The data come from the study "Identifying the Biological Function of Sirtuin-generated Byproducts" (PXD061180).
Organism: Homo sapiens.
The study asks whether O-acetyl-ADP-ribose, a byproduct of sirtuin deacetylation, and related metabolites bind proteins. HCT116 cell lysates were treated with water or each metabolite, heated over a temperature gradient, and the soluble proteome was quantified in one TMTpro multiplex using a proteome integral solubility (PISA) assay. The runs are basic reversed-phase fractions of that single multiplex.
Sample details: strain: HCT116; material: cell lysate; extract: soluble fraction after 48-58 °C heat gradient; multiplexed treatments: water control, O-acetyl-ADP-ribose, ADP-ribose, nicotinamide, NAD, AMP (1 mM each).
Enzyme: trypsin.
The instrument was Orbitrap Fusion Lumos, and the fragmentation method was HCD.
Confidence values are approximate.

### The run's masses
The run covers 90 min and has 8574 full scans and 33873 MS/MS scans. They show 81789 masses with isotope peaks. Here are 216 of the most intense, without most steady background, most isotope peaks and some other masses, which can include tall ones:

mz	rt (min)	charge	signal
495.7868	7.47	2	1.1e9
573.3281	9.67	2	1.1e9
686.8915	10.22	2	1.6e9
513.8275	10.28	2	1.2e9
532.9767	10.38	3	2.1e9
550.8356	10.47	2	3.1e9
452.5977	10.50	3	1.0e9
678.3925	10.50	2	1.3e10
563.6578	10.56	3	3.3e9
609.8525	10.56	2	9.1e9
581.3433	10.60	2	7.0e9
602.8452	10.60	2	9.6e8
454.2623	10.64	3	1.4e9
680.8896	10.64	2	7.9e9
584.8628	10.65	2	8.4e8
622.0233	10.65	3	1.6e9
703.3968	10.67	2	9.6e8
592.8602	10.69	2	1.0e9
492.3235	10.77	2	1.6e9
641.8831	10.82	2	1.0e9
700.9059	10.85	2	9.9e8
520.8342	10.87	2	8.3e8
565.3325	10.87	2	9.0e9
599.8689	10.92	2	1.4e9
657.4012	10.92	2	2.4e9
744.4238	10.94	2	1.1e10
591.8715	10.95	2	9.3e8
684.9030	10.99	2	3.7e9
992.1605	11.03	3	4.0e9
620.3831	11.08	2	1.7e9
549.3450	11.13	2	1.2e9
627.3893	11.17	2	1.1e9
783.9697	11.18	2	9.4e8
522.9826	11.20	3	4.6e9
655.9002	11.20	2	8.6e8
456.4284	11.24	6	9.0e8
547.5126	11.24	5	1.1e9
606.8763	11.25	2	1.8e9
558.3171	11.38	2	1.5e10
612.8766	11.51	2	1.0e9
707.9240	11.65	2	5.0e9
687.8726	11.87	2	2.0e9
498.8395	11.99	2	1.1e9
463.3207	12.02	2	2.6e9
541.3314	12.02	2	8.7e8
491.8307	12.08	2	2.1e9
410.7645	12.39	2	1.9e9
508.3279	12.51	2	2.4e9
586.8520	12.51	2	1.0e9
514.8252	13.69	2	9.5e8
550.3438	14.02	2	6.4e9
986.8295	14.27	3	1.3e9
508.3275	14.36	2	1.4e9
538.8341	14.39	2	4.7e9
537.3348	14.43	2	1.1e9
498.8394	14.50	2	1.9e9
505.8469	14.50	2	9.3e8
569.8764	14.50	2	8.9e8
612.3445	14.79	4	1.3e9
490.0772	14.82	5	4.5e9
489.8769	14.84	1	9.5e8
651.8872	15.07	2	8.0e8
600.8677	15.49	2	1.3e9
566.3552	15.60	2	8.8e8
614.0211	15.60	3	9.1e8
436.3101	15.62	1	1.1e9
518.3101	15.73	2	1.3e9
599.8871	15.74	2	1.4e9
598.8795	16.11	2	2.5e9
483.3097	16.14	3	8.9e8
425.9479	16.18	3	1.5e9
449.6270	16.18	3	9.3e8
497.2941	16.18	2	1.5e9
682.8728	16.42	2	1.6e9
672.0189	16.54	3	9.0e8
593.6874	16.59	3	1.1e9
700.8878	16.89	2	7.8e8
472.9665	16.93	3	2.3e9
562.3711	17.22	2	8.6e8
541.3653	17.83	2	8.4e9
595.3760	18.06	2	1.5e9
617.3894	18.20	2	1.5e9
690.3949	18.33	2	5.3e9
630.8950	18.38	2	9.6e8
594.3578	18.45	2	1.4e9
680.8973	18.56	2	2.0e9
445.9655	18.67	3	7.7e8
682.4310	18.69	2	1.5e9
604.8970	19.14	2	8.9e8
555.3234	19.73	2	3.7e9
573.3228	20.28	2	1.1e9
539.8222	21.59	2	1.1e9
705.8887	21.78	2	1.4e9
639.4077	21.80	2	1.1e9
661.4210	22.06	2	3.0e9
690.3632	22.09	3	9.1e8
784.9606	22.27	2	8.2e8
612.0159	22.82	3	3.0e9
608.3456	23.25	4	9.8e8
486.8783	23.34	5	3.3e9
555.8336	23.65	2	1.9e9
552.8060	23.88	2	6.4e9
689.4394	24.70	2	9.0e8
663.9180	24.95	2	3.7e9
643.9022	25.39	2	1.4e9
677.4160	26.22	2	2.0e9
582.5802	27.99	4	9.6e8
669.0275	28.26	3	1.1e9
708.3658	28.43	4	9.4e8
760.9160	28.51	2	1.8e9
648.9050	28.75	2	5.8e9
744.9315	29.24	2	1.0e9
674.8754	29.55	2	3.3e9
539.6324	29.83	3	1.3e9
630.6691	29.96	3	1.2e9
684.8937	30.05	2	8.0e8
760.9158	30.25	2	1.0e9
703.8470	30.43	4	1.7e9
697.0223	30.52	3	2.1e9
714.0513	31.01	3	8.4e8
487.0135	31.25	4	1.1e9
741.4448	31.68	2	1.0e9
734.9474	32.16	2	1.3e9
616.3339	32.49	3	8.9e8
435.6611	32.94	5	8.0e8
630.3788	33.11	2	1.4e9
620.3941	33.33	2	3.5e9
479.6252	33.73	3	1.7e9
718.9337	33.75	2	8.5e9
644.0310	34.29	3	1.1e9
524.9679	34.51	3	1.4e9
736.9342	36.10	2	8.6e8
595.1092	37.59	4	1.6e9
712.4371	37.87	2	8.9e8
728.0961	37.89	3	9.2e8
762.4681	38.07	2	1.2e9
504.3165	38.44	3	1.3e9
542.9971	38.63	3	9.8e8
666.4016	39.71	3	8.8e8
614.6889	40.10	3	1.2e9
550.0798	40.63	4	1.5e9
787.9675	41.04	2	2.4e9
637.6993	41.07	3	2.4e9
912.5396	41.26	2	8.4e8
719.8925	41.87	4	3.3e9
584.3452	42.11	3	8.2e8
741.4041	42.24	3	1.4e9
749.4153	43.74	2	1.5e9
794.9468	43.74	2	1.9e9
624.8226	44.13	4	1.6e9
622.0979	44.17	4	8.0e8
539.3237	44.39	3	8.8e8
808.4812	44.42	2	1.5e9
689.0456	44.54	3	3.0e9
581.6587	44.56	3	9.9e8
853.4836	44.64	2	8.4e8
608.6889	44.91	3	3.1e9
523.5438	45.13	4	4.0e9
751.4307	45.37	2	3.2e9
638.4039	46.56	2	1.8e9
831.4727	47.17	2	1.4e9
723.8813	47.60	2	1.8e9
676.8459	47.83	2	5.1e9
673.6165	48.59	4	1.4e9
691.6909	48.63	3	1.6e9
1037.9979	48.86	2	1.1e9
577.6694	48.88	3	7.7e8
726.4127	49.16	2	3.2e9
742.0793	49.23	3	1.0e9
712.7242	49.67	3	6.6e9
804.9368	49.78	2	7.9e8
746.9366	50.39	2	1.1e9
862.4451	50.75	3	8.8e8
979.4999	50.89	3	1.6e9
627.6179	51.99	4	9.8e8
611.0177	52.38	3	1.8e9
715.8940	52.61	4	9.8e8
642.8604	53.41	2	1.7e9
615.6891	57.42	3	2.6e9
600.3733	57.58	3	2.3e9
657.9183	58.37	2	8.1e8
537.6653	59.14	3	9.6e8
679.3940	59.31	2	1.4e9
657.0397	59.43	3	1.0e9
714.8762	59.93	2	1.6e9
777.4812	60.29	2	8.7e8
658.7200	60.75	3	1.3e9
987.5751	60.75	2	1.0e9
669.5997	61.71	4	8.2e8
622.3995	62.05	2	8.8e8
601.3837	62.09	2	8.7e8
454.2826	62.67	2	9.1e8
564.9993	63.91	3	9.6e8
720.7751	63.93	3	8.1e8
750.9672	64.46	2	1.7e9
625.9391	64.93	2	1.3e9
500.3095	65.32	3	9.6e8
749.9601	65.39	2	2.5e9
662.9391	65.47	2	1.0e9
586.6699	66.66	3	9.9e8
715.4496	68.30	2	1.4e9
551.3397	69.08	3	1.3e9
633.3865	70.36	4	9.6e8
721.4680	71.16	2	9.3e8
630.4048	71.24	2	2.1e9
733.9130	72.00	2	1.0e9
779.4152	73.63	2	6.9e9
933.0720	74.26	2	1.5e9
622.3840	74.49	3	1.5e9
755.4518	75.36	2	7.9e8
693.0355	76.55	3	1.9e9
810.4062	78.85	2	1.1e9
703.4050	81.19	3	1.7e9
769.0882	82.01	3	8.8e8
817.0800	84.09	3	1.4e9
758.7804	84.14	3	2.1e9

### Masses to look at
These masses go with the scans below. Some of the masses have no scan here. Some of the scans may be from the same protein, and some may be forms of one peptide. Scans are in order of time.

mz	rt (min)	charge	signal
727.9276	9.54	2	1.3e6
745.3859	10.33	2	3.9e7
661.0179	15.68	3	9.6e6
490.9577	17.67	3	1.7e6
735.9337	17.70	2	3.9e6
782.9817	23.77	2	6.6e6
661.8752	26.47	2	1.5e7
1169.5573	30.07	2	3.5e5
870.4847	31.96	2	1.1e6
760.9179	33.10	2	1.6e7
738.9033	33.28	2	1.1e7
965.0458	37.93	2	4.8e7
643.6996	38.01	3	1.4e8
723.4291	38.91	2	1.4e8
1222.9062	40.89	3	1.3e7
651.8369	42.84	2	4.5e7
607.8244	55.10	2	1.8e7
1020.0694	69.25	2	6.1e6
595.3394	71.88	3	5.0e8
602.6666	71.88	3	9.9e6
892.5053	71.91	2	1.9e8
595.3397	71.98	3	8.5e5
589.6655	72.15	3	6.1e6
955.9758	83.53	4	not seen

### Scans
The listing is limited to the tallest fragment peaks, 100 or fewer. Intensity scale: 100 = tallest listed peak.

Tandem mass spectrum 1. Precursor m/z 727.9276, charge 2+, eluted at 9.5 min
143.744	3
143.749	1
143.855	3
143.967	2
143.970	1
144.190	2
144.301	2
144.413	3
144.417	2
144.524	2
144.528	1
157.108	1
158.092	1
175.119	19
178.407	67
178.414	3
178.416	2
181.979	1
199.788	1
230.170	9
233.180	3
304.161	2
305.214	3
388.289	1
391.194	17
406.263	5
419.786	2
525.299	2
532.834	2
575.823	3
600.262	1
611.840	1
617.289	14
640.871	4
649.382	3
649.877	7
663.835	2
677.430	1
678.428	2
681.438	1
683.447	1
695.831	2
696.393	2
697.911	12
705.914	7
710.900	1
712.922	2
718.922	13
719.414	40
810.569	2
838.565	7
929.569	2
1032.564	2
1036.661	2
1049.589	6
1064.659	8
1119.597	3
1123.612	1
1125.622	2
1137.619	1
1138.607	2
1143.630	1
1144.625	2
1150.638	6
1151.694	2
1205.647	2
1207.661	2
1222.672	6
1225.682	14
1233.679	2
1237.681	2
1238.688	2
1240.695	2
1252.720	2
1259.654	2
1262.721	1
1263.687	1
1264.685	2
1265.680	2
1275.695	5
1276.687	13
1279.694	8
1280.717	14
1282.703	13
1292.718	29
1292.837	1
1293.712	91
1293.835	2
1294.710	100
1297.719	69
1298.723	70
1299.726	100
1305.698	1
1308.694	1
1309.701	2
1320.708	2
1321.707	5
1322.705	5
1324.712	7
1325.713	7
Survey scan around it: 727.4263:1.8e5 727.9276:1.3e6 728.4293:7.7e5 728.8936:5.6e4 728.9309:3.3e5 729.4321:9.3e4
Likeliest peptide: (+304.21)-TK(+304.21)PESER
Assignment confidence: 0.45
From: Albumin (ALB, P02769, Bos taurus), a common contaminant, if the peptide is right
Fragment matches:
* 157.108 = y1-H2O
* 158.092 = y1-NH3
* 175.119 = y1
* 304.161 = y2
* 305.214 = whole tag
* 391.194 = y3
* 406.263 = b1
* 525.299 = y6²⁺
* 532.834 = b4²⁺
* 600.262 = y5-NH3
* 617.289 = y5
* 640.871 = b6²⁺
* 718.922 = parent-H2O²⁺
* 719.414 = parent-NH3²⁺
* 810.569 = a2
* 838.565 = b2
* 1032.564 = y6-NH3
* 1036.661 = a4
* 1049.589 = y6
* 1064.659 = b4
* 1151.694 = b5
* 1262.721 = b6-H2O

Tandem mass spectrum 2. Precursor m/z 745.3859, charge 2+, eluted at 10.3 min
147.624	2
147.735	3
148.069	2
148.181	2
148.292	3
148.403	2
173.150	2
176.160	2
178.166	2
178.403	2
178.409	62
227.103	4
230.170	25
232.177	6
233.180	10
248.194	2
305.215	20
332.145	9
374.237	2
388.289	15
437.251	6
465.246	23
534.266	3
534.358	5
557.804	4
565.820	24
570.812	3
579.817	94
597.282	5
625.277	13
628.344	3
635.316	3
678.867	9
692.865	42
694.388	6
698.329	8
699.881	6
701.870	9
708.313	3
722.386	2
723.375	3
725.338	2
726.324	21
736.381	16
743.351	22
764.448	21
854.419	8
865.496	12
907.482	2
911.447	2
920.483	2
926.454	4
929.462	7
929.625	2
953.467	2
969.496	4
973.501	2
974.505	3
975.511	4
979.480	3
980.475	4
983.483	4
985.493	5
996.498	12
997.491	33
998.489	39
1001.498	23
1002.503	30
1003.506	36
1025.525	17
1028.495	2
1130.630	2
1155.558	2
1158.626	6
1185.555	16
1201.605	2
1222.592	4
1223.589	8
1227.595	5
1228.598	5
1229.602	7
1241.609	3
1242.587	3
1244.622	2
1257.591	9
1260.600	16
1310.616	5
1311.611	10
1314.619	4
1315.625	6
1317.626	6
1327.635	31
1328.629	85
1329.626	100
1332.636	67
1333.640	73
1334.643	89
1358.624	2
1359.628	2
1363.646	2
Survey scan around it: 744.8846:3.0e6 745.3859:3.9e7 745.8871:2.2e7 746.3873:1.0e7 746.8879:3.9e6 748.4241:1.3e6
Likeliest peptide: (+304.21)-C(+57.02)C(+57.02)TK(+304.21)PES
Assignment confidence: 0.98
From: Albumin (ALB, P02769, Bos taurus), a common contaminant
Fragment matches:
* 305.215 = whole tag
* 332.145 = y3
* 437.251 = a1
* 465.246 = b1
* 570.812 = b4-H2O²⁺
* 579.817 = b4²⁺
* 597.282 = a2
* 625.277 = b2
* 628.344 = b5²⁺
* 692.865 = b6²⁺
* 694.388 = internal C(+57.02)TK(+304.21)
* 698.329 = a3
* 708.313 = b3-H2O
* 726.324 = b3
* 736.381 = parent-H2O²⁺
* 764.448 = y4
* 865.496 = y5
* 1025.525 = y6
* 1130.630 = a4
* 1158.626 = b4

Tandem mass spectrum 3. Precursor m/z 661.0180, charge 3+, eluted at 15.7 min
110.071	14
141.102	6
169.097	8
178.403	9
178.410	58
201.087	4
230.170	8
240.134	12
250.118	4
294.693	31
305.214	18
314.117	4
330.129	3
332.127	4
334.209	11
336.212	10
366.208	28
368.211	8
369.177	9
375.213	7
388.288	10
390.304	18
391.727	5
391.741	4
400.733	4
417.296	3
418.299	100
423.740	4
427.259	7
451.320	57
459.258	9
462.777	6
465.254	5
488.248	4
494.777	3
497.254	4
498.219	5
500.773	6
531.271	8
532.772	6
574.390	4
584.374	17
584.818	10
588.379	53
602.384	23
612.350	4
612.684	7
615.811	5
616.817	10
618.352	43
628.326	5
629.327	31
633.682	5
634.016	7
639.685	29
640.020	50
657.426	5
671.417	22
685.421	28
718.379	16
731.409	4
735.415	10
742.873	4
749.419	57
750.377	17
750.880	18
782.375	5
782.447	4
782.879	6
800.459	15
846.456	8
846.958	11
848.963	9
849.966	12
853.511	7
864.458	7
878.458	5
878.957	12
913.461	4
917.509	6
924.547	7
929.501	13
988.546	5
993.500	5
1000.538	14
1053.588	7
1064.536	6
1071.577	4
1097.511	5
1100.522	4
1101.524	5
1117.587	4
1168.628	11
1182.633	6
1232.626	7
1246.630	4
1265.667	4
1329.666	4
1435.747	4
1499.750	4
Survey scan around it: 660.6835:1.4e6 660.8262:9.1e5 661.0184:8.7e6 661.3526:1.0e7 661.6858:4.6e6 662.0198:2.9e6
Likeliest peptide: (+304.21)-LPSM(+15.99)PAAEEM(+15.99)HK(+304.21)
Assignment confidence: 0.99
From: Protein ITPRID2 (ITPRID2, P28290)
Fragment matches:
* 110.071 = imm. H
* 240.134 = internal PAA
* 294.693 = y2²⁺
* 305.214 = whole tag
* 314.117 = internal PSM(+15.99)-H2O
* 330.129 = internal AEE
* 332.127 = internal PSM(+15.99)
* 336.212 = y3-CH4SO²⁺
* 368.211 = y3²⁺
* 369.177 = internal PAAE
* 390.304 = a1
* 418.299 = b1
* 451.320 = y1
* 465.254 = y5-CH4SO²⁺
* 488.248 = y5-H2O²⁺
* 497.254 = y5²⁺
* 498.219 = internal PAAEE
* 500.773 = y6-CH4SO²⁺
* 532.772 = y6²⁺
* 574.390 = a3
* 584.374 = b3-H2O
* 584.818 = y8-CH4SO²⁺
* 588.379 = y2
* 602.384 = b3
* 616.817 = y8²⁺
* 639.685 = parent-CH4SO³⁺
* 640.020 = parent-CH4SO³⁺ M+1
* 671.417 = y3-CH4SO
* 685.421 = b4-CH4SO
* 731.409 = b4-H2O
* 735.415 = y3
* 749.419 = b4
* 750.377 = y11-CH4SO²⁺
* 750.880 = y11-CH4SO²⁺ M+1
* 782.375 = y11²⁺
* 782.879 = y11²⁺ M+1
* 800.459 = y4-CH4SO
* 853.511 = b6-CH4SO
* 864.458 = y4
* 917.509 = b6
* 924.547 = b7-CH4SO
* 929.501 = y5-CH4SO
* 988.546 = b7
* 993.500 = y5
* 1000.538 = y6-CH4SO
* 1053.588 = b8-CH4SO
* 1064.536 = y6
* 1071.577 = y7-CH4SO
* 1117.587 = b8
* 1168.628 = y8-CH4SO
* 1182.633 = b9-CH4SO
* 1232.626 = y8
* 1246.630 = b9
* 1329.666 = b10-CH4SO
* 1499.750 = y11-CH4SO

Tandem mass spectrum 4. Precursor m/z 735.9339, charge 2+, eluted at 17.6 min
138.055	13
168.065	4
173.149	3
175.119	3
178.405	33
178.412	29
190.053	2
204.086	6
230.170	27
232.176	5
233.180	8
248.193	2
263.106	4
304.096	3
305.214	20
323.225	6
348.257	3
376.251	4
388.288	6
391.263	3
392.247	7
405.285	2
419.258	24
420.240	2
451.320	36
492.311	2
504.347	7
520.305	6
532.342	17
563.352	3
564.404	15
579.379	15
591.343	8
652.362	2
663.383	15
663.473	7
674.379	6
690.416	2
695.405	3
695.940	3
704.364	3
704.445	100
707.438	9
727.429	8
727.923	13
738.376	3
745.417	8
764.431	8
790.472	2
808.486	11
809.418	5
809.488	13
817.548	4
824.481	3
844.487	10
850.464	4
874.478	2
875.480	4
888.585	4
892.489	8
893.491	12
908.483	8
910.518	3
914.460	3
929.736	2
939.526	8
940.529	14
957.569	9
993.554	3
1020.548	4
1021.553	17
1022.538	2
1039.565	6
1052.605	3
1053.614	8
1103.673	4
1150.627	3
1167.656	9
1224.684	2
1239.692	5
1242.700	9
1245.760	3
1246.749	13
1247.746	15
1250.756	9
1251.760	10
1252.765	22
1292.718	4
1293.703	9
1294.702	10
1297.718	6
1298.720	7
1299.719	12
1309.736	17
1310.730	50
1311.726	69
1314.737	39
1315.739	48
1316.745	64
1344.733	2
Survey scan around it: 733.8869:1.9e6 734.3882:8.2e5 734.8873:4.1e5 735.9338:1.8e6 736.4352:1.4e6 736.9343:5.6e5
Likeliest peptide: (+304.21)-NIMTQQK(+304.21)
Assignment confidence: 0.99
From: Protein ITPRID2 (ITPRID2, P28290)
Fragment matches:
* 305.214 = whole tag
* 391.263 = a1
* 419.258 = b1
* 451.320 = y1
* 504.347 = a2
* 532.342 = b2
* 579.379 = y2
* 663.383 = b3
* 690.416 = y3-NH3
* 707.438 = y3
* 764.431 = b4
* 790.472 = y4-H2O
* 808.486 = y4
* 874.478 = b5-H2O
* 892.489 = b5
* 939.526 = y5
* 1020.548 = b6
* 1052.605 = y6

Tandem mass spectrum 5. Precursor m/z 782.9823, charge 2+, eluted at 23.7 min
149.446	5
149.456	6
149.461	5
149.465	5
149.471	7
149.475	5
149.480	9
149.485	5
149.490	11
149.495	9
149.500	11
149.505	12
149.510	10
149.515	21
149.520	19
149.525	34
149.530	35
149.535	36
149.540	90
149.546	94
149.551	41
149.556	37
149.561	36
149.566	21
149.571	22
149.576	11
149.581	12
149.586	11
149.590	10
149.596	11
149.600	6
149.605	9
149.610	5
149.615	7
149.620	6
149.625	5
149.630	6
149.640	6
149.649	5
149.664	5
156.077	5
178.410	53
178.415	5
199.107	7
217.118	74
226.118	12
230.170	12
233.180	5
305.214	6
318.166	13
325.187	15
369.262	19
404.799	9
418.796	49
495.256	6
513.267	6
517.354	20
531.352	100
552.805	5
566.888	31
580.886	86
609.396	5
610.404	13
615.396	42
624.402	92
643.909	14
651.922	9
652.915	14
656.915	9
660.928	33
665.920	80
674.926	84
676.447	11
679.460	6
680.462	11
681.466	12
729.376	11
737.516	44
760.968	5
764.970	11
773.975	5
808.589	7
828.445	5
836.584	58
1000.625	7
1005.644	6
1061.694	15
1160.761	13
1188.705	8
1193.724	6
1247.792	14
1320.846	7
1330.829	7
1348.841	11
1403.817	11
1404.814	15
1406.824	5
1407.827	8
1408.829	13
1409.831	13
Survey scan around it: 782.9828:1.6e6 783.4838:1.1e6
Likeliest peptide: (+304.21)-K(+304.21)VPQVSTPT
Assignment confidence: 0.98
From: Albumin (ALB, P02769, Bos taurus), a common contaminant
Fragment matches:
* 199.107 = y2-H2O
* 217.118 = y2
* 305.214 = whole tag
* 318.166 = y3
* 325.187 = internal VPQ
* 513.267 = internal PQVST
* 531.352 = b4²⁺
* 580.886 = b5²⁺
* 615.396 = b6-H2O²⁺
* 624.402 = b6²⁺
* 665.920 = b7-H2O²⁺
* 674.926 = b7²⁺
* 729.376 = y7
* 737.516 = b1
* 773.975 = parent-H2O²⁺
* 808.589 = a2
* 828.445 = y8
* 836.584 = b2
* 1061.694 = b4
* 1160.761 = b5
* 1247.792 = b6
* 1320.846 = a7
* 1330.829 = b7-H2O
* 1348.841 = b7

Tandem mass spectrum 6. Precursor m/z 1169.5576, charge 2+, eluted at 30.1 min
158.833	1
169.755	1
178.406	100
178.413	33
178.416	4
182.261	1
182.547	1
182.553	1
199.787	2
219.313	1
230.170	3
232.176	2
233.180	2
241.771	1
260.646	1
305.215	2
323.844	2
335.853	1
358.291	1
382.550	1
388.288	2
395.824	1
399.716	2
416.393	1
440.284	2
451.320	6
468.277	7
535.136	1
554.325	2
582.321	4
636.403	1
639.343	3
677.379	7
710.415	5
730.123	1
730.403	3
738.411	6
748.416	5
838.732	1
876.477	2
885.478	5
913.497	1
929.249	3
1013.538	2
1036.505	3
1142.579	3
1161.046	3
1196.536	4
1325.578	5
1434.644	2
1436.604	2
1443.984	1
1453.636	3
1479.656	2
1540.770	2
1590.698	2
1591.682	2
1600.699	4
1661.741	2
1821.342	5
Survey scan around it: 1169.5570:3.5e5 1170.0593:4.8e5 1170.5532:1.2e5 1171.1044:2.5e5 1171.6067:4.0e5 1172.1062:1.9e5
Likeliest peptide: (+304.21)-YNGVFQEC(+57.02)C(+57.02)QAED(-18.01)K(+304.21)
Assignment confidence: 0.55
Competing matches: (+304.21)-YNGVFQEC(+57.02)C(+57.02)QAE(-18.01)DK(+304.21) (0.35)
These differ only in where the modification sits.
From: Albumin (ALB, P02769, Bos taurus), a common contaminant
Fragment matches under the best match:
* 305.215 = whole tag
* 440.284 = a1
* 451.320 = y1
* 468.277 = b1
* 554.325 = a2
* 582.321 = b2
* 639.343 = b3
* 677.379 = y3
* 710.415 = a4
* 730.403 = y4-H2O
* 738.411 = b4
* 748.416 = y4
* 876.477 = y5
* 885.478 = b5
* 1013.538 = b6
* 1036.505 = y6
* 1142.579 = b7
* 1161.046 = parent-NH3²⁺
* 1196.536 = y7
* 1325.578 = y8
* 1436.604 = y9-NH3
* 1453.636 = y9
* 1590.698 = b10
* 1600.699 = y10
* 1661.741 = b11

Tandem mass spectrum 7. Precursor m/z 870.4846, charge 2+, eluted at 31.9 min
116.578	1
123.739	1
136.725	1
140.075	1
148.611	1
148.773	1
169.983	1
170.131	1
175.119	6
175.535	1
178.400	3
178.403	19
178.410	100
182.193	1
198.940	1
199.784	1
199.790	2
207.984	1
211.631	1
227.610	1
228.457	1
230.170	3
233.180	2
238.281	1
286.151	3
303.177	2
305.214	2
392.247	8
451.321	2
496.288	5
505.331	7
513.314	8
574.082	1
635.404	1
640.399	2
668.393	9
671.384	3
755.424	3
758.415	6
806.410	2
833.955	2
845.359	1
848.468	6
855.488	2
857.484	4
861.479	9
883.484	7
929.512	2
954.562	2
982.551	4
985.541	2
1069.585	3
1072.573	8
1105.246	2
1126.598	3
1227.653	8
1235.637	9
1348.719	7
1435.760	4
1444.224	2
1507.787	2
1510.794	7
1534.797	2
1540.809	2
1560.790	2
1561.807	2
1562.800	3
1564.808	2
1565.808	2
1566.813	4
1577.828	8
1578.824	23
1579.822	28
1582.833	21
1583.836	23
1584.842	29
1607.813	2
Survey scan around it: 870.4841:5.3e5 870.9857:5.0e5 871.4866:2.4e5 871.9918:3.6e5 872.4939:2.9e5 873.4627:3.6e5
Likeliest peptide: (+304.21)-SLYSQVSGTPLQR
Assignment confidence: 0.99
From: Protein ITPRID2 (ITPRID2, P28290)
Fragment matches:
* 175.119 = y1
* 286.151 = y2-NH3
* 303.177 = y2
* 305.214 = whole tag
* 392.247 = b1
* 496.288 = y4-NH3
* 505.331 = b2
* 513.314 = y4
* 640.399 = a3
* 668.393 = b3
* 671.384 = y6
* 755.424 = b4
* 758.415 = y7
* 855.488 = a5
* 857.484 = y8
* 861.479 = parent-H2O²⁺
* 883.484 = b5
* 954.562 = a6
* 982.551 = b6
* 985.541 = y9
* 1069.585 = b7
* 1072.573 = y10
* 1126.598 = b8
* 1227.653 = b9
* 1235.637 = y11
* 1348.719 = y12

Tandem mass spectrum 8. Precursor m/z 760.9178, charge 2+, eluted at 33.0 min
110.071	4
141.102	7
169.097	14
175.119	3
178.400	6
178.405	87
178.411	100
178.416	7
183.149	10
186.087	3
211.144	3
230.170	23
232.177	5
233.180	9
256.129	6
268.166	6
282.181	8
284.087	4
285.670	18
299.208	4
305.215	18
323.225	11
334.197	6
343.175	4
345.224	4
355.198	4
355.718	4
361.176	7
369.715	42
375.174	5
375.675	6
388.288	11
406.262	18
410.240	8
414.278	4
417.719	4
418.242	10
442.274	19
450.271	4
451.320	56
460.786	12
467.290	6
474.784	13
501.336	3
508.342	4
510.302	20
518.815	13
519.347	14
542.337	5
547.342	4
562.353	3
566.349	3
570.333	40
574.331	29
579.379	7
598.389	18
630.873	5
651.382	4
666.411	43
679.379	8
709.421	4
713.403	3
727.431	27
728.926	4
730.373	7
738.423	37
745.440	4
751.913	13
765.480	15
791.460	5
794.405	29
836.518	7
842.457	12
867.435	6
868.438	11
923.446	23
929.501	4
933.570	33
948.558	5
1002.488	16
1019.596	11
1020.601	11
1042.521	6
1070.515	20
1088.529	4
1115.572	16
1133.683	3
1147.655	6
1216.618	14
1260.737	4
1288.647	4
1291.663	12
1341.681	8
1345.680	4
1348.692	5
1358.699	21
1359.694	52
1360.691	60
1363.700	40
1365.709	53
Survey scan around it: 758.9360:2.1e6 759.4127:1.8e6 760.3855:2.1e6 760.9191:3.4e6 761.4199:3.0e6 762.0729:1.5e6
Likeliest peptide: (+304.21)-TLC(+57.02)DEFK(+304.21)
Assignment confidence: 0.99
From: Albumin (ALB, P02769, Bos taurus), a common contaminant
Fragment matches:
* 305.215 = whole tag
* 406.262 = b1
* 451.320 = y1
* 501.336 = b2-H2O
* 519.347 = b2
* 598.389 = y2
* 651.382 = a3
* 679.379 = b3
* 709.421 = y3-H2O
* 727.431 = y3
* 751.913 = parent-H2O²⁺
* 794.405 = b4
* 842.457 = y4
* 923.446 = b5
* 1002.488 = y5
* 1042.521 = a6
* 1070.515 = b6
* 1115.572 = y6

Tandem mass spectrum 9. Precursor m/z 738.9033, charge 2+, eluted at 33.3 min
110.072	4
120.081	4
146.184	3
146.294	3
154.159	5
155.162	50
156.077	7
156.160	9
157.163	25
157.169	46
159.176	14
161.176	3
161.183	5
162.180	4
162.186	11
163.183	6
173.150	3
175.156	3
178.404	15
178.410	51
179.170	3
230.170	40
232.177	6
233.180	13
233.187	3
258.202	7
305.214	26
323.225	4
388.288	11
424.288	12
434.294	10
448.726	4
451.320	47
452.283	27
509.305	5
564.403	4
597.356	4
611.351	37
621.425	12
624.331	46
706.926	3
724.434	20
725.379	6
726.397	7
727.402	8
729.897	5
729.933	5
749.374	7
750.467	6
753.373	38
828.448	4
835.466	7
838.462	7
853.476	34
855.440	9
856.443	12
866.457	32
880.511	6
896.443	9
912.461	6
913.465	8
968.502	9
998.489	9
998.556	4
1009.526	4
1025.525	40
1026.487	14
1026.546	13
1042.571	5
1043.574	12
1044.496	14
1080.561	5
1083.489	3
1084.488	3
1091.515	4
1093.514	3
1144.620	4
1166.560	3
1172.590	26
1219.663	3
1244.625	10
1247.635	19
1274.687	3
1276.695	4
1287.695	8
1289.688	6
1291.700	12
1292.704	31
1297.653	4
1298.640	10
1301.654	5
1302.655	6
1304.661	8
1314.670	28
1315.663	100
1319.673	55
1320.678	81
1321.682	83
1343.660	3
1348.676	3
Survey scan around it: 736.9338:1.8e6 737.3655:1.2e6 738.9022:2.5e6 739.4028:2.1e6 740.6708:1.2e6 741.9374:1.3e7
Likeliest peptide: (+304.21)-FGDELC(+57.02)K(+304.21)
Assignment confidence: 0.99
From: Albumin (ALB, P02769, Bos taurus), a common contaminant
Fragment matches:
* 120.081 = imm. F
* 305.214 = whole tag
* 424.288 = a1
* 434.294 = y1-NH3
* 451.320 = y1
* 452.283 = b1
* 509.305 = b2
* 611.351 = y2
* 624.331 = b3
* 724.434 = y3
* 725.379 = a4
* 729.897 = parent-H2O²⁺
* 753.373 = b4
* 835.466 = y4-H2O
* 838.462 = a5
* 853.476 = y4
* 866.457 = b5
* 968.502 = y5
* 998.489 = a6
* 1025.525 = y6
* 1026.487 = b6

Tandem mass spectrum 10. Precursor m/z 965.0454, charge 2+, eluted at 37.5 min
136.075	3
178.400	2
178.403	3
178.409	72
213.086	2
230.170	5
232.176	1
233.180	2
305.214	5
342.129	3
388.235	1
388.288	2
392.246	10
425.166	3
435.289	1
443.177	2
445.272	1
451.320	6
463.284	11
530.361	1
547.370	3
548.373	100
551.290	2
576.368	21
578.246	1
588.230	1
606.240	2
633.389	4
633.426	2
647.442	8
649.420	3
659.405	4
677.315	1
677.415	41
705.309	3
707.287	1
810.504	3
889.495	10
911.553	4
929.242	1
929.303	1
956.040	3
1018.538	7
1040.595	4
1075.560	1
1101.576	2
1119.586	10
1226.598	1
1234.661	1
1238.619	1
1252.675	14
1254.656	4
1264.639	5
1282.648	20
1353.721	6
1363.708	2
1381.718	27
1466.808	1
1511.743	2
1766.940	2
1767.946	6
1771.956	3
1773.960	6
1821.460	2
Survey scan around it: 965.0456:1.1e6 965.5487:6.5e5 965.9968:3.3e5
Likeliest peptide: (+304.21)-SALTPDETYVPK(+304.21)
Assignment confidence: 0.99
From: Albumin (ALB, P02769, Bos taurus), a common contaminant
Fragment matches:
* 136.075 = imm. Y
* 213.086 = internal PD
* 305.214 = whole tag
* 342.129 = internal PDE
* 392.246 = b1
* 435.289 = a2
* 443.177 = internal TPDE
* 445.272 = b2-H2O
* 451.320 = y1
* 463.284 = b2
* 530.361 = y2-H2O
* 548.373 = y2
* 576.368 = b3
* 606.240 = internal PDETY
* 647.442 = y3
* 649.420 = a4
* 659.405 = b4-H2O
* 677.415 = b4
* 705.309 = internal PDETYV
* 810.504 = y4
* 889.495 = b6
* 911.553 = y5
* 956.040 = parent-H2O²⁺
* 1018.538 = b7
* 1040.595 = y6
* 1101.576 = b8-H2O
* 1119.586 = b8
* 1234.661 = y8-H2O
* 1252.675 = y8
* 1254.656 = a9
* 1264.639 = b9-H2O
* 1282.648 = b9
* 1353.721 = y9
* 1363.708 = b10-H2O
* 1381.718 = b10
* 1466.808 = y10

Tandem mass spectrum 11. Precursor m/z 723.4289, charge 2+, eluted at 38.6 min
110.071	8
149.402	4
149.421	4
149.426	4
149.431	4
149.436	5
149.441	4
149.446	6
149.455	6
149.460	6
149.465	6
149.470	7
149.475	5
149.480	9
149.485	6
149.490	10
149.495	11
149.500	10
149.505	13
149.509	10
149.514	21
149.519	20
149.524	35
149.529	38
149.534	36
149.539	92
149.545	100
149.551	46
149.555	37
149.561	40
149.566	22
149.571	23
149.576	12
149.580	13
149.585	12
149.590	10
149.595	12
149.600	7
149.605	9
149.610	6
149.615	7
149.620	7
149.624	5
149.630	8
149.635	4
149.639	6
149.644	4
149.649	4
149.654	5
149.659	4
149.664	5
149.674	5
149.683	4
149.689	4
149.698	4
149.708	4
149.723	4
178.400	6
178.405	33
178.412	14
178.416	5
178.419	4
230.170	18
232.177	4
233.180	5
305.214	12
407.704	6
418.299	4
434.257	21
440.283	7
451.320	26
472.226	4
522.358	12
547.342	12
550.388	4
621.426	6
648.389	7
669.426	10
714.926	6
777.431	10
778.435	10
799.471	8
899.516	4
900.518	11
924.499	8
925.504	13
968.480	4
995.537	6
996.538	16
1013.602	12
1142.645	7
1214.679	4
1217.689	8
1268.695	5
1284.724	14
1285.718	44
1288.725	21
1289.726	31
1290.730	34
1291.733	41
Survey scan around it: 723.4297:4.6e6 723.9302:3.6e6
Likeliest peptide: (+304.21)-ELTEFAK(+304.21)
Assignment confidence: 0.90
From: Albumin (ALB, P02769, Bos taurus) (or a close relative), a common contaminant
Fragment matches:
* 305.214 = whole tag
* 434.257 = b1
* 451.320 = y1
* 522.358 = y2
* 547.342 = b2
* 648.389 = b3
* 669.426 = y3
* 777.431 = b4
* 899.516 = y5
* 924.499 = b5
* 995.537 = b6

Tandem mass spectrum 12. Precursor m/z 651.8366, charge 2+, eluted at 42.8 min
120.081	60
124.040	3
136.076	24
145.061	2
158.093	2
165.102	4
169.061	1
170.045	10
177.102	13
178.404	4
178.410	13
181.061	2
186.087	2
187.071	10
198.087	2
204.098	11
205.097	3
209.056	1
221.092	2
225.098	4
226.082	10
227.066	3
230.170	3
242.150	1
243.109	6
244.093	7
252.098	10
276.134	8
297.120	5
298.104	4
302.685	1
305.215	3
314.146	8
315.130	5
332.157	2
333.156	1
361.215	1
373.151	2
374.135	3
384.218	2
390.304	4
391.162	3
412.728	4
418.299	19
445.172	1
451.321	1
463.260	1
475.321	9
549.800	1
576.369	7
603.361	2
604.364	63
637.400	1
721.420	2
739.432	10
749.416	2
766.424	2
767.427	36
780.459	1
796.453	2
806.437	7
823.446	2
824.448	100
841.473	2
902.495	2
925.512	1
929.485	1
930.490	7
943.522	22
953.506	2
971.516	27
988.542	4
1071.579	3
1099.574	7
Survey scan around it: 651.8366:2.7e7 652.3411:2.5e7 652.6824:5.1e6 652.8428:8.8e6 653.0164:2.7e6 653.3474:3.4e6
Likeliest peptide: (+304.21)-LGEYGFQNA
Assignment confidence: 0.99
From: Albumin (ALB, P02769, Bos taurus), a common contaminant
Fragment matches:
* 120.081 = imm. F
* 136.076 = imm. Y
* 177.102 = internal GF-CO
* 186.087 = y2-H2O
* 187.071 = y2-NH3
* 204.098 = y2
* 205.097 = internal GF
* 221.092 = internal YG
* 243.109 = internal QN
* 276.134 = internal FQ
* 305.215 = whole tag
* 314.146 = y3-H2O
* 315.130 = y3-NH3
* 332.157 = y3
* 333.156 = internal GFQ
* 390.304 = a1
* 418.299 = b1
* 475.321 = b2
* 576.369 = a3
* 604.364 = b3
* 739.432 = a4
* 749.416 = b4-H2O
* 767.427 = b4
* 796.453 = a5
* 806.437 = b5-H2O
* 824.448 = b5
* 943.522 = a6
* 953.506 = b6-H2O
* 971.516 = b6
* 1071.579 = a7
* 1099.574 = b7

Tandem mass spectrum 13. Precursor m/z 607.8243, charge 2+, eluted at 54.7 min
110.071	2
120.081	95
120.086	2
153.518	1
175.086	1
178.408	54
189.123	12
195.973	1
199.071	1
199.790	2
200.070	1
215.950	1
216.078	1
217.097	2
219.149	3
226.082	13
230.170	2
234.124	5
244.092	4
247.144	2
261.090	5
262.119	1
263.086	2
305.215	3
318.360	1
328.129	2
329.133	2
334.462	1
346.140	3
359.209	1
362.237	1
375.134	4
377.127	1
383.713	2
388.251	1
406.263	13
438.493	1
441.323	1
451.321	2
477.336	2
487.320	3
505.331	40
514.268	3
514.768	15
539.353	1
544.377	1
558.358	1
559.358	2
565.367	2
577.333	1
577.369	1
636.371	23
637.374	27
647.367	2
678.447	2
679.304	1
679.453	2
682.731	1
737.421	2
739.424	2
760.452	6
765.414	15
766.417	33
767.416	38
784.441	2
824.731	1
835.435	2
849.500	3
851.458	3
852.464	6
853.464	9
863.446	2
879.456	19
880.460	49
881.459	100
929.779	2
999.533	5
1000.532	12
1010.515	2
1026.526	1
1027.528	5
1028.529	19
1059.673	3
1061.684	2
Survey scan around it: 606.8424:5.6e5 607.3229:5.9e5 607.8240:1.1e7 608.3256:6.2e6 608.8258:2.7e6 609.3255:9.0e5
Likeliest peptide: (+304.21)-TVMENFVA
Assignment confidence: 0.95
From: Albumin (ALB, P02769, Bos taurus), a common contaminant
Fragment matches:
* 120.081 = imm. F
* 189.123 = y2
* 305.215 = whole tag
* 375.134 = internal MEN
* 406.263 = b1
* 477.336 = a2
* 487.320 = b2-H2O
* 505.331 = b2
* 636.371 = b3
* 737.421 = a4
* 765.414 = b4
* 851.458 = a5
* 879.456 = b5
* 1026.526 = b6

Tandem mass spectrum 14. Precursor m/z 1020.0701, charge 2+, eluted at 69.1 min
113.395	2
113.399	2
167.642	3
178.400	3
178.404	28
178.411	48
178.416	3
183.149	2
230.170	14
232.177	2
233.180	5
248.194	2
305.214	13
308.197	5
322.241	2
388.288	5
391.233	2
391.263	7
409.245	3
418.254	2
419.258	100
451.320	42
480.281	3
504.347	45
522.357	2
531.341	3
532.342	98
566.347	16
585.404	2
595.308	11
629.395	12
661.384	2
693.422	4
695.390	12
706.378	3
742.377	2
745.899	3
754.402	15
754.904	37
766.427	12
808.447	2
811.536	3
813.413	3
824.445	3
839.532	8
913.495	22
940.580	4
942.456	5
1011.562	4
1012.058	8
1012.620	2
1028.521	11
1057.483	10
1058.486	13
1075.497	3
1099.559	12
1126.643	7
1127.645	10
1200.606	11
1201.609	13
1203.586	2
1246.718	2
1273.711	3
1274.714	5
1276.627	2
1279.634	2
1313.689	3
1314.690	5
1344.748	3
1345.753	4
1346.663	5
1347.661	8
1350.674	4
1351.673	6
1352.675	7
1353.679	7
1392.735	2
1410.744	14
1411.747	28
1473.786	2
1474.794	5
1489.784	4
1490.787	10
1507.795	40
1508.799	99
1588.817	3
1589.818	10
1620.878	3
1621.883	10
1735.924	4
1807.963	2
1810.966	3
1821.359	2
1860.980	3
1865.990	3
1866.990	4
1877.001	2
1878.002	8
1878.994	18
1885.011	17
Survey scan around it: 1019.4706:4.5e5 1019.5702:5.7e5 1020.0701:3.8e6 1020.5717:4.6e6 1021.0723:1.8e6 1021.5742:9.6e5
Likeliest peptide: (+304.21)-NLPPLTADFAEDK(+304.21)
Assignment confidence: 0.99
From: Albumin (ALB, P02769, Bos taurus), a common contaminant
Fragment matches:
* 305.214 = whole tag
* 308.197 = internal LPP
* 391.263 = a1
* 409.245 = internal PPLT
* 419.258 = b1
* 451.320 = y1
* 480.281 = internal PPLTA
* 504.347 = a2
* 532.342 = b2
* 566.347 = y2
* 595.308 = internal PPLTAD
* 629.395 = b3
* 695.390 = y3
* 754.402 = y11²⁺
* 766.427 = y4
* 811.536 = a5
* 839.532 = b5
* 913.495 = y5
* 940.580 = b6
* 1011.562 = parent-NH3²⁺
* 1012.058 = parent-NH3²⁺ M+1
* 1028.521 = y6
* 1099.559 = y7
* 1126.643 = b8
* 1200.606 = y8
* 1201.609 = y8 M+1
* 1273.711 = b9
* 1313.689 = y9
* 1344.748 = b10
* 1345.753 = b10 M+1
* 1392.735 = y10-H2O
* 1410.744 = y10
* 1473.786 = b11
* 1489.784 = y11-H2O
* 1507.795 = y11
* 1588.817 = b12
* 1620.878 = y12

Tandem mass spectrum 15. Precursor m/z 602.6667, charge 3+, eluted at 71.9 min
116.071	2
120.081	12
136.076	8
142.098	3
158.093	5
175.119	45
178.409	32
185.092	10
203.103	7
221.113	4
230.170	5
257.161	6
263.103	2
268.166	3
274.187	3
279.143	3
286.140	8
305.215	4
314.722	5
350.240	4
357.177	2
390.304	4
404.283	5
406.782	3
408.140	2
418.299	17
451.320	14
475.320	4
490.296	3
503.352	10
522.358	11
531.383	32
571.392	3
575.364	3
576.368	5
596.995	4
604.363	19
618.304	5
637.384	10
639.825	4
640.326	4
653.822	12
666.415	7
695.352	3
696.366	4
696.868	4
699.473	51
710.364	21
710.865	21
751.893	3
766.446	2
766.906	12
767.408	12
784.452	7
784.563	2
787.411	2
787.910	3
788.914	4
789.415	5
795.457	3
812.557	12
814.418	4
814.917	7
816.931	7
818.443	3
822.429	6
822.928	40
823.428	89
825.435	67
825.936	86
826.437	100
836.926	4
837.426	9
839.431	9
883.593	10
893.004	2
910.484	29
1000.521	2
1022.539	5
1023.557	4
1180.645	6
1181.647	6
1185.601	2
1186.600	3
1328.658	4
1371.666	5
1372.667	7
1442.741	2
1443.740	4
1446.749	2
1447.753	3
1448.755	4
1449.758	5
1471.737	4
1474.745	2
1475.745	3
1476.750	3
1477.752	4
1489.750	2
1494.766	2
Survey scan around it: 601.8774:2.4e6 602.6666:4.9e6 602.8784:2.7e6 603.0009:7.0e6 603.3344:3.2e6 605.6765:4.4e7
Likeliest peptide: (+304.21)-LGEYGFQNALIVR with a sodium ion in place of a proton (+21.982 Da); the site is not settled
Assignment confidence: 0.40
From: Albumin (ALB, P02769, Bos taurus), a common contaminant, if the peptide is right
Fragment matches:
* 120.081 = imm. F
* 136.076 = imm. Y
* 158.093 = y1-NH3
* 175.119 = y1
* 257.161 = y2-NH3
* 274.187 = y2
* 305.215 = whole tag
* 390.304 = a1
* 418.299 = b1
* 475.320 = b2
* 571.392 = y5
* 596.995 = parent-NH3³⁺
* 789.415 = b4
* 1180.645 = y10
* 1181.647 = y10 M+1
* 1371.666 = y12-NH3
* 1372.667 = y12-NH3 M+1

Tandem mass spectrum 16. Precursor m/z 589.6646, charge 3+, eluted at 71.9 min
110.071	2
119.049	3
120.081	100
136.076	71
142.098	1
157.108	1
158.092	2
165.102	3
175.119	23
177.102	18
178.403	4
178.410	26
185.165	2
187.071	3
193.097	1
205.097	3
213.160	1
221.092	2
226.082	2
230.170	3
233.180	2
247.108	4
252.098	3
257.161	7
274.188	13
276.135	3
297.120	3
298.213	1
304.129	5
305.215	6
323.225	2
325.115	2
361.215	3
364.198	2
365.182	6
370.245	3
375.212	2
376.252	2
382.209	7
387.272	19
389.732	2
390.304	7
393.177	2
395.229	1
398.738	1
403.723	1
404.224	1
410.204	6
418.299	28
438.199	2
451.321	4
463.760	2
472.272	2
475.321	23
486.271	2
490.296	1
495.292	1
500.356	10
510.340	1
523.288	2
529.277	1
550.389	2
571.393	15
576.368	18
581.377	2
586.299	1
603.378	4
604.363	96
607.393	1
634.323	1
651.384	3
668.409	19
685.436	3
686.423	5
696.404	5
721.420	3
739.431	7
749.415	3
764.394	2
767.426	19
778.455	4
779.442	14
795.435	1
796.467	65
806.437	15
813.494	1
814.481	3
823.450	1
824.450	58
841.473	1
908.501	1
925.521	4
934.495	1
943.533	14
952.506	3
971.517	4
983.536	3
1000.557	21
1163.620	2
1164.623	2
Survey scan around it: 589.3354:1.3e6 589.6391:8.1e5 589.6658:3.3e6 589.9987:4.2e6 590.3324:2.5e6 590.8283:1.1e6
Compared with scan 12, the neutral mass is about 464.31 Da heavier. The peaks in common include that scan's b1, b2, b3, b4, b5 and b6. Moved by the same mass: that scan's y2 to 668.409 (y6 here), y3 to 796.467 (y7 here).
Likeliest peptide: (+304.21)-LGEYGFQN(-17.03)ALIVR
Assignment confidence: 0.70
From: Albumin (ALB, P02769, Bos taurus), a common contaminant, if the peptide is right
Fragment matches:
* 120.081 = imm. F
* 136.076 = imm. Y
* 157.108 = y1-H2O
* 158.092 = y1-NH3
* 175.119 = y1
* 177.102 = internal GF-CO
* 185.165 = internal IV-CO
* 187.071 = internal GE
* 193.097 = internal YG-CO
* 205.097 = internal GF
* 213.160 = internal IV
* 221.092 = internal YG
* 226.082 = internal QN(-17.03)
* 257.161 = y2-NH3
* 274.188 = y2
* 276.135 = internal FQ
* 297.120 = internal QN(-17.03)A
* 298.213 = internal ALI
* 305.215 = whole tag
* 370.245 = y3-NH3
* 387.272 = y3
* 390.304 = a1
* 395.229 = internal N(-17.03)ALI
* 398.738 = y7²⁺
* 410.204 = internal QN(-17.03)AL
* 418.299 = b1
* 463.760 = y8-NH3²⁺
* 472.272 = y8²⁺
* 475.321 = b2
* 500.356 = y4
* 571.393 = y5
* 576.368 = a3
* 604.363 = b3
* 651.384 = y6-NH3
* 668.409 = y6
* 739.431 = a4
* 749.415 = b4-H2O
* 767.426 = b4
* 779.442 = y7-NH3
* 796.467 = y7
* 806.437 = b5-H2O
* 824.450 = b5
* 943.533 = y8
* 971.517 = b6
* 983.536 = y9-NH3
* 1000.557 = y9
* 1163.620 = y10
* 1164.623 = y10 M+1

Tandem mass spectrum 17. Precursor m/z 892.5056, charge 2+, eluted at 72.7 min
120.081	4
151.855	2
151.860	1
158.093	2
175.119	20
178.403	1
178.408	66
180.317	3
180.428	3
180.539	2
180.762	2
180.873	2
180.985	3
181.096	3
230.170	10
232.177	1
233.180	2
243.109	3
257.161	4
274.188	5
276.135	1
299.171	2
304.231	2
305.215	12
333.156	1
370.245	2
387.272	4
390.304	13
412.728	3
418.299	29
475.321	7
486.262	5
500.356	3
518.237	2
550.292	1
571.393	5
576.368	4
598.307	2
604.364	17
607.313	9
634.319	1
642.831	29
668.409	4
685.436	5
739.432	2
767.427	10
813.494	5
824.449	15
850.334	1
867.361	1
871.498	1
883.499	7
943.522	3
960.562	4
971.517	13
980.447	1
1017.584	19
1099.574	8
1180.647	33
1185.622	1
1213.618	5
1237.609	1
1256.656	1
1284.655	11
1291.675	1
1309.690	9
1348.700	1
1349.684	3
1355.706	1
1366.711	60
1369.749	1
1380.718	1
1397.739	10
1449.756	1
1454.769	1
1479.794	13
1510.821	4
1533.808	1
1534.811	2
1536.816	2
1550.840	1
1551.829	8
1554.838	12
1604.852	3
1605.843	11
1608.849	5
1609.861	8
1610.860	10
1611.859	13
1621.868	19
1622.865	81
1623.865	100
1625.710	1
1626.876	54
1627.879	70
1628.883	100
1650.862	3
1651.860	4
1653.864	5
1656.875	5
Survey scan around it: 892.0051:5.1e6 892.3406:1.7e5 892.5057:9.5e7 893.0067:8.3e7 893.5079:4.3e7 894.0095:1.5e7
Against scan 12, this peptide measures about 481.34 Da heavier. The peaks in common include scan 12's b1, b2, b3, b4, b5, b6 and b7. Shifted by that mass: scan 12's y2 to 685.436 (y6 here), y3 to 813.494 (y7 here).
Likeliest peptide: (+304.21)-LGEYGFQNALIVR
Assignment confidence: 0.99
From: Albumin (ALB, P02769, Bos taurus), a common contaminant
Fragment matches:
* 120.081 = imm. F
* 158.093 = y1-NH3
* 175.119 = y1
* 257.161 = y2-NH3
* 274.188 = y2
* 299.171 = internal NAL
* 305.215 = whole tag
* 333.156 = internal GFQ
* 370.245 = y3-NH3
* 387.272 = y3
* 390.304 = a1
* 418.299 = b1
* 475.321 = b2
* 500.356 = y4
* 571.393 = y5
* 576.368 = a3
* 604.364 = b3
* 668.409 = y6-NH3
* 685.436 = y6
* 739.432 = a4
* 767.427 = b4
* 813.494 = y7
* 824.449 = b5
* 883.499 = parent-H2O²⁺
* 943.522 = a6
* 960.562 = y8
* 971.517 = b6
* 1017.584 = y9
* 1099.574 = b7
* 1180.647 = y10
* 1185.622 = a8
* 1213.618 = b8
* 1256.656 = a9
* 1284.655 = b9
* 1291.675 = y11-H2O
* 1309.690 = y11
* 1348.700 = y12-H2O
* 1349.684 = y12-NH3
* 1366.711 = y12
* 1369.749 = a10
* 1380.718 = b10-NH3
* 1397.739 = b10
* 1510.821 = b11

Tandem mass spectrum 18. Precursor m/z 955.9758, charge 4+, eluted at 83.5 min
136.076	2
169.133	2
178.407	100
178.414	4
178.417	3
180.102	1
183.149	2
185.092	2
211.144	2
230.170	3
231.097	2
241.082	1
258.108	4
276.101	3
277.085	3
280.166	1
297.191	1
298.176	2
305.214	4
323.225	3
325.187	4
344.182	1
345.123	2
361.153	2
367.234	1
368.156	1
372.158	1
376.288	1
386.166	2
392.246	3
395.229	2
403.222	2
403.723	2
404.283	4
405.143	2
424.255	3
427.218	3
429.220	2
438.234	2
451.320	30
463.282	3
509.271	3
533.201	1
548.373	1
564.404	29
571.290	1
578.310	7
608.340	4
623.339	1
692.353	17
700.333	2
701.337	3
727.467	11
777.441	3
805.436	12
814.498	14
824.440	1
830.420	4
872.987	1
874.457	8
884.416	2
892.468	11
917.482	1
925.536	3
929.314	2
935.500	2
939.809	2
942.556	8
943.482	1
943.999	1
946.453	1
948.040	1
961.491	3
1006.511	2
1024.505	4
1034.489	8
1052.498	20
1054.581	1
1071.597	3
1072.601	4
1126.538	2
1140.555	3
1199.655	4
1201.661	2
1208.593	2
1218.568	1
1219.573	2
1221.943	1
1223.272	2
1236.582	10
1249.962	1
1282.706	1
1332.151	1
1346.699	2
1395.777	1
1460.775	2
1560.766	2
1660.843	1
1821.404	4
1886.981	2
Likeliest peptide: (+304.21)-SADNLSC(+57.02)PSPLNVM(+15.99)EPVTELM(+15.99)QEQSYLK(+304.21)
Assignment confidence: 0.99
From: Protein ITPRID2 (ITPRID2, P28290)
Fragment matches:
* 136.076 = imm. Y
* 183.149 = internal PL-CO
* 185.092 = internal PS
* 211.144 = internal PL
* 231.097 = internal TE
* 258.108 = internal QE
* 276.101 = internal M(+15.99)Q
* 277.085 = internal M(+15.99)E
* 280.166 = internal SPL-H2O
* 298.176 = internal SPL
* 305.214 = whole tag
* 325.187 = internal PLN
* 344.182 = internal TEL
* 345.123 = internal SC(+57.02)P
* 361.153 = internal LSC(+57.02)
* 368.156 = internal QEQ-H2O
* 386.166 = internal QEQ
* 392.246 = b1
* 395.229 = internal PSPL
* 405.143 = internal M(+15.99)QE
* 424.255 = internal PLNV
* 427.218 = internal EPVT
* 451.320 = y1
* 463.282 = b2
* 509.271 = internal PSPLN
* 533.201 = internal M(+15.99)QEQ
* 564.404 = y2
* 571.290 = internal PLNVM(+15.99)
* 578.310 = b3
* 608.340 = internal PSPLNV
* 692.353 = b4
* 700.333 = internal PLNVM(+15.99)E
* 727.467 = y3
* 777.441 = a5
* 805.436 = b5
* 814.498 = y4
* 874.457 = b6-H2O
* 892.468 = b6
* 925.536 = y5-NH3
* 942.556 = y5
* 1024.505 = a7
* 1034.489 = b7-H2O
* 1052.498 = b7
* 1054.581 = y6-NH3
* 1071.597 = y6
* 1072.601 = y6 M+1
* 1199.655 = y7
* 1208.593 = a9
* 1218.568 = b9-H2O
* 1236.582 = b9
* 1346.699 = y8
* 1395.777 = y9-CH4SO
* 1560.766 = b12

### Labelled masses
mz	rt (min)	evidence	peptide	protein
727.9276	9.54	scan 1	(+304.21)-TK(+304.21)PESER (only a guess)	ALB of Bos taurus, a contaminant, if the peptide is right
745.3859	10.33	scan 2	(+304.21)-C(+57.02)C(+57.02)TK(+304.21)PES	ALB of Bos taurus, a contaminant
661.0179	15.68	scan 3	(+304.21)-LPSM(+15.99)PAAEEM(+15.99)HK(+304.21)	ITPRID2
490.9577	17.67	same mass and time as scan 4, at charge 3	(+304.21)-NIMTQQK(+304.21)	ITPRID2
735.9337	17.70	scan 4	(+304.21)-NIMTQQK(+304.21)	ITPRID2
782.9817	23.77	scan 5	(+304.21)-K(+304.21)VPQVSTPT	ALB of Bos taurus, a contaminant
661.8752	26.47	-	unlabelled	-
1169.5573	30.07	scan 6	(+304.21)-YNGVFQEC(+57.02)C(+57.02)QAED(-18.01)K(+304.21) (site uncertain)	ALB of Bos taurus, a contaminant
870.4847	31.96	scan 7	(+304.21)-SLYSQVSGTPLQR	ITPRID2
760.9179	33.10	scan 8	(+304.21)-TLC(+57.02)DEFK(+304.21)	ALB of Bos taurus, a contaminant
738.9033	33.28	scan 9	(+304.21)-FGDELC(+57.02)K(+304.21)	ALB of Bos taurus, a contaminant
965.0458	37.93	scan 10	(+304.21)-SALTPDETYVPK(+304.21)	ALB of Bos taurus, a contaminant
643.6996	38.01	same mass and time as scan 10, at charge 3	(+304.21)-SALTPDETYVPK(+304.21)	ALB of Bos taurus, a contaminant
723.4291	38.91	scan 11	(+304.21)-ELTEFAK(+304.21)	ALB of Bos taurus (or a close relative), a contaminant
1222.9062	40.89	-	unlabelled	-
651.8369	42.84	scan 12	(+304.21)-LGEYGFQNA	ALB of Bos taurus, a contaminant
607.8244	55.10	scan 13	(+304.21)-TVMENFVA	ALB of Bos taurus, a contaminant
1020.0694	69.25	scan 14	(+304.21)-NLPPLTADFAEDK(+304.21)	ALB of Bos taurus, a contaminant
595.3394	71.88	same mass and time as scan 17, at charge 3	(+304.21)-LGEYGFQNALIVR	ALB of Bos taurus, a contaminant
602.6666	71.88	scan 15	(+304.21)-LGEYGFQNALIVR with a sodium ion in place of a proton (+21.982 Da); the site is not settled (only a guess)	ALB of Bos taurus, a contaminant, if the peptide is right
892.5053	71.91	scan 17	(+304.21)-LGEYGFQNALIVR	ALB of Bos taurus, a contaminant
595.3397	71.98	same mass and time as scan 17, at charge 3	(+304.21)-LGEYGFQNALIVR	ALB of Bos taurus, a contaminant
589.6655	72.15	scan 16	(+304.21)-LGEYGFQN(-17.03)ALIVR (uncertain)	ALB of Bos taurus, a contaminant, if the peptide is right
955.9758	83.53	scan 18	(+304.21)-SADNLSC(+57.02)PSPLNVM(+15.99)EPVTELM(+15.99)QEQSYLK(+304.21)	ITPRID2

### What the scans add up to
- Scans 2, 5, 6, 8, 9, 10, 11, 12, 13, 14 and 17: 11 peptides of Albumin (ALB, P02769, Bos taurus), a common contaminant. These scans cover residues 69-75, 94-100, 145-151, 184-197, 324-336, 421-433, 437-445, 460-466, 512-523 and 569-576 of its 607 residues. 1 of the peptides could also come from a close relative. Scans 1, 15 and 16 may belong here too.
- Scans 3, 4, 7 and 18: 4 peptides of Protein ITPRID2 (ITPRID2, P28290). These scans cover residues 255-267, 458-464, 1055-1082 and 1201-1212 of its 1259 residues.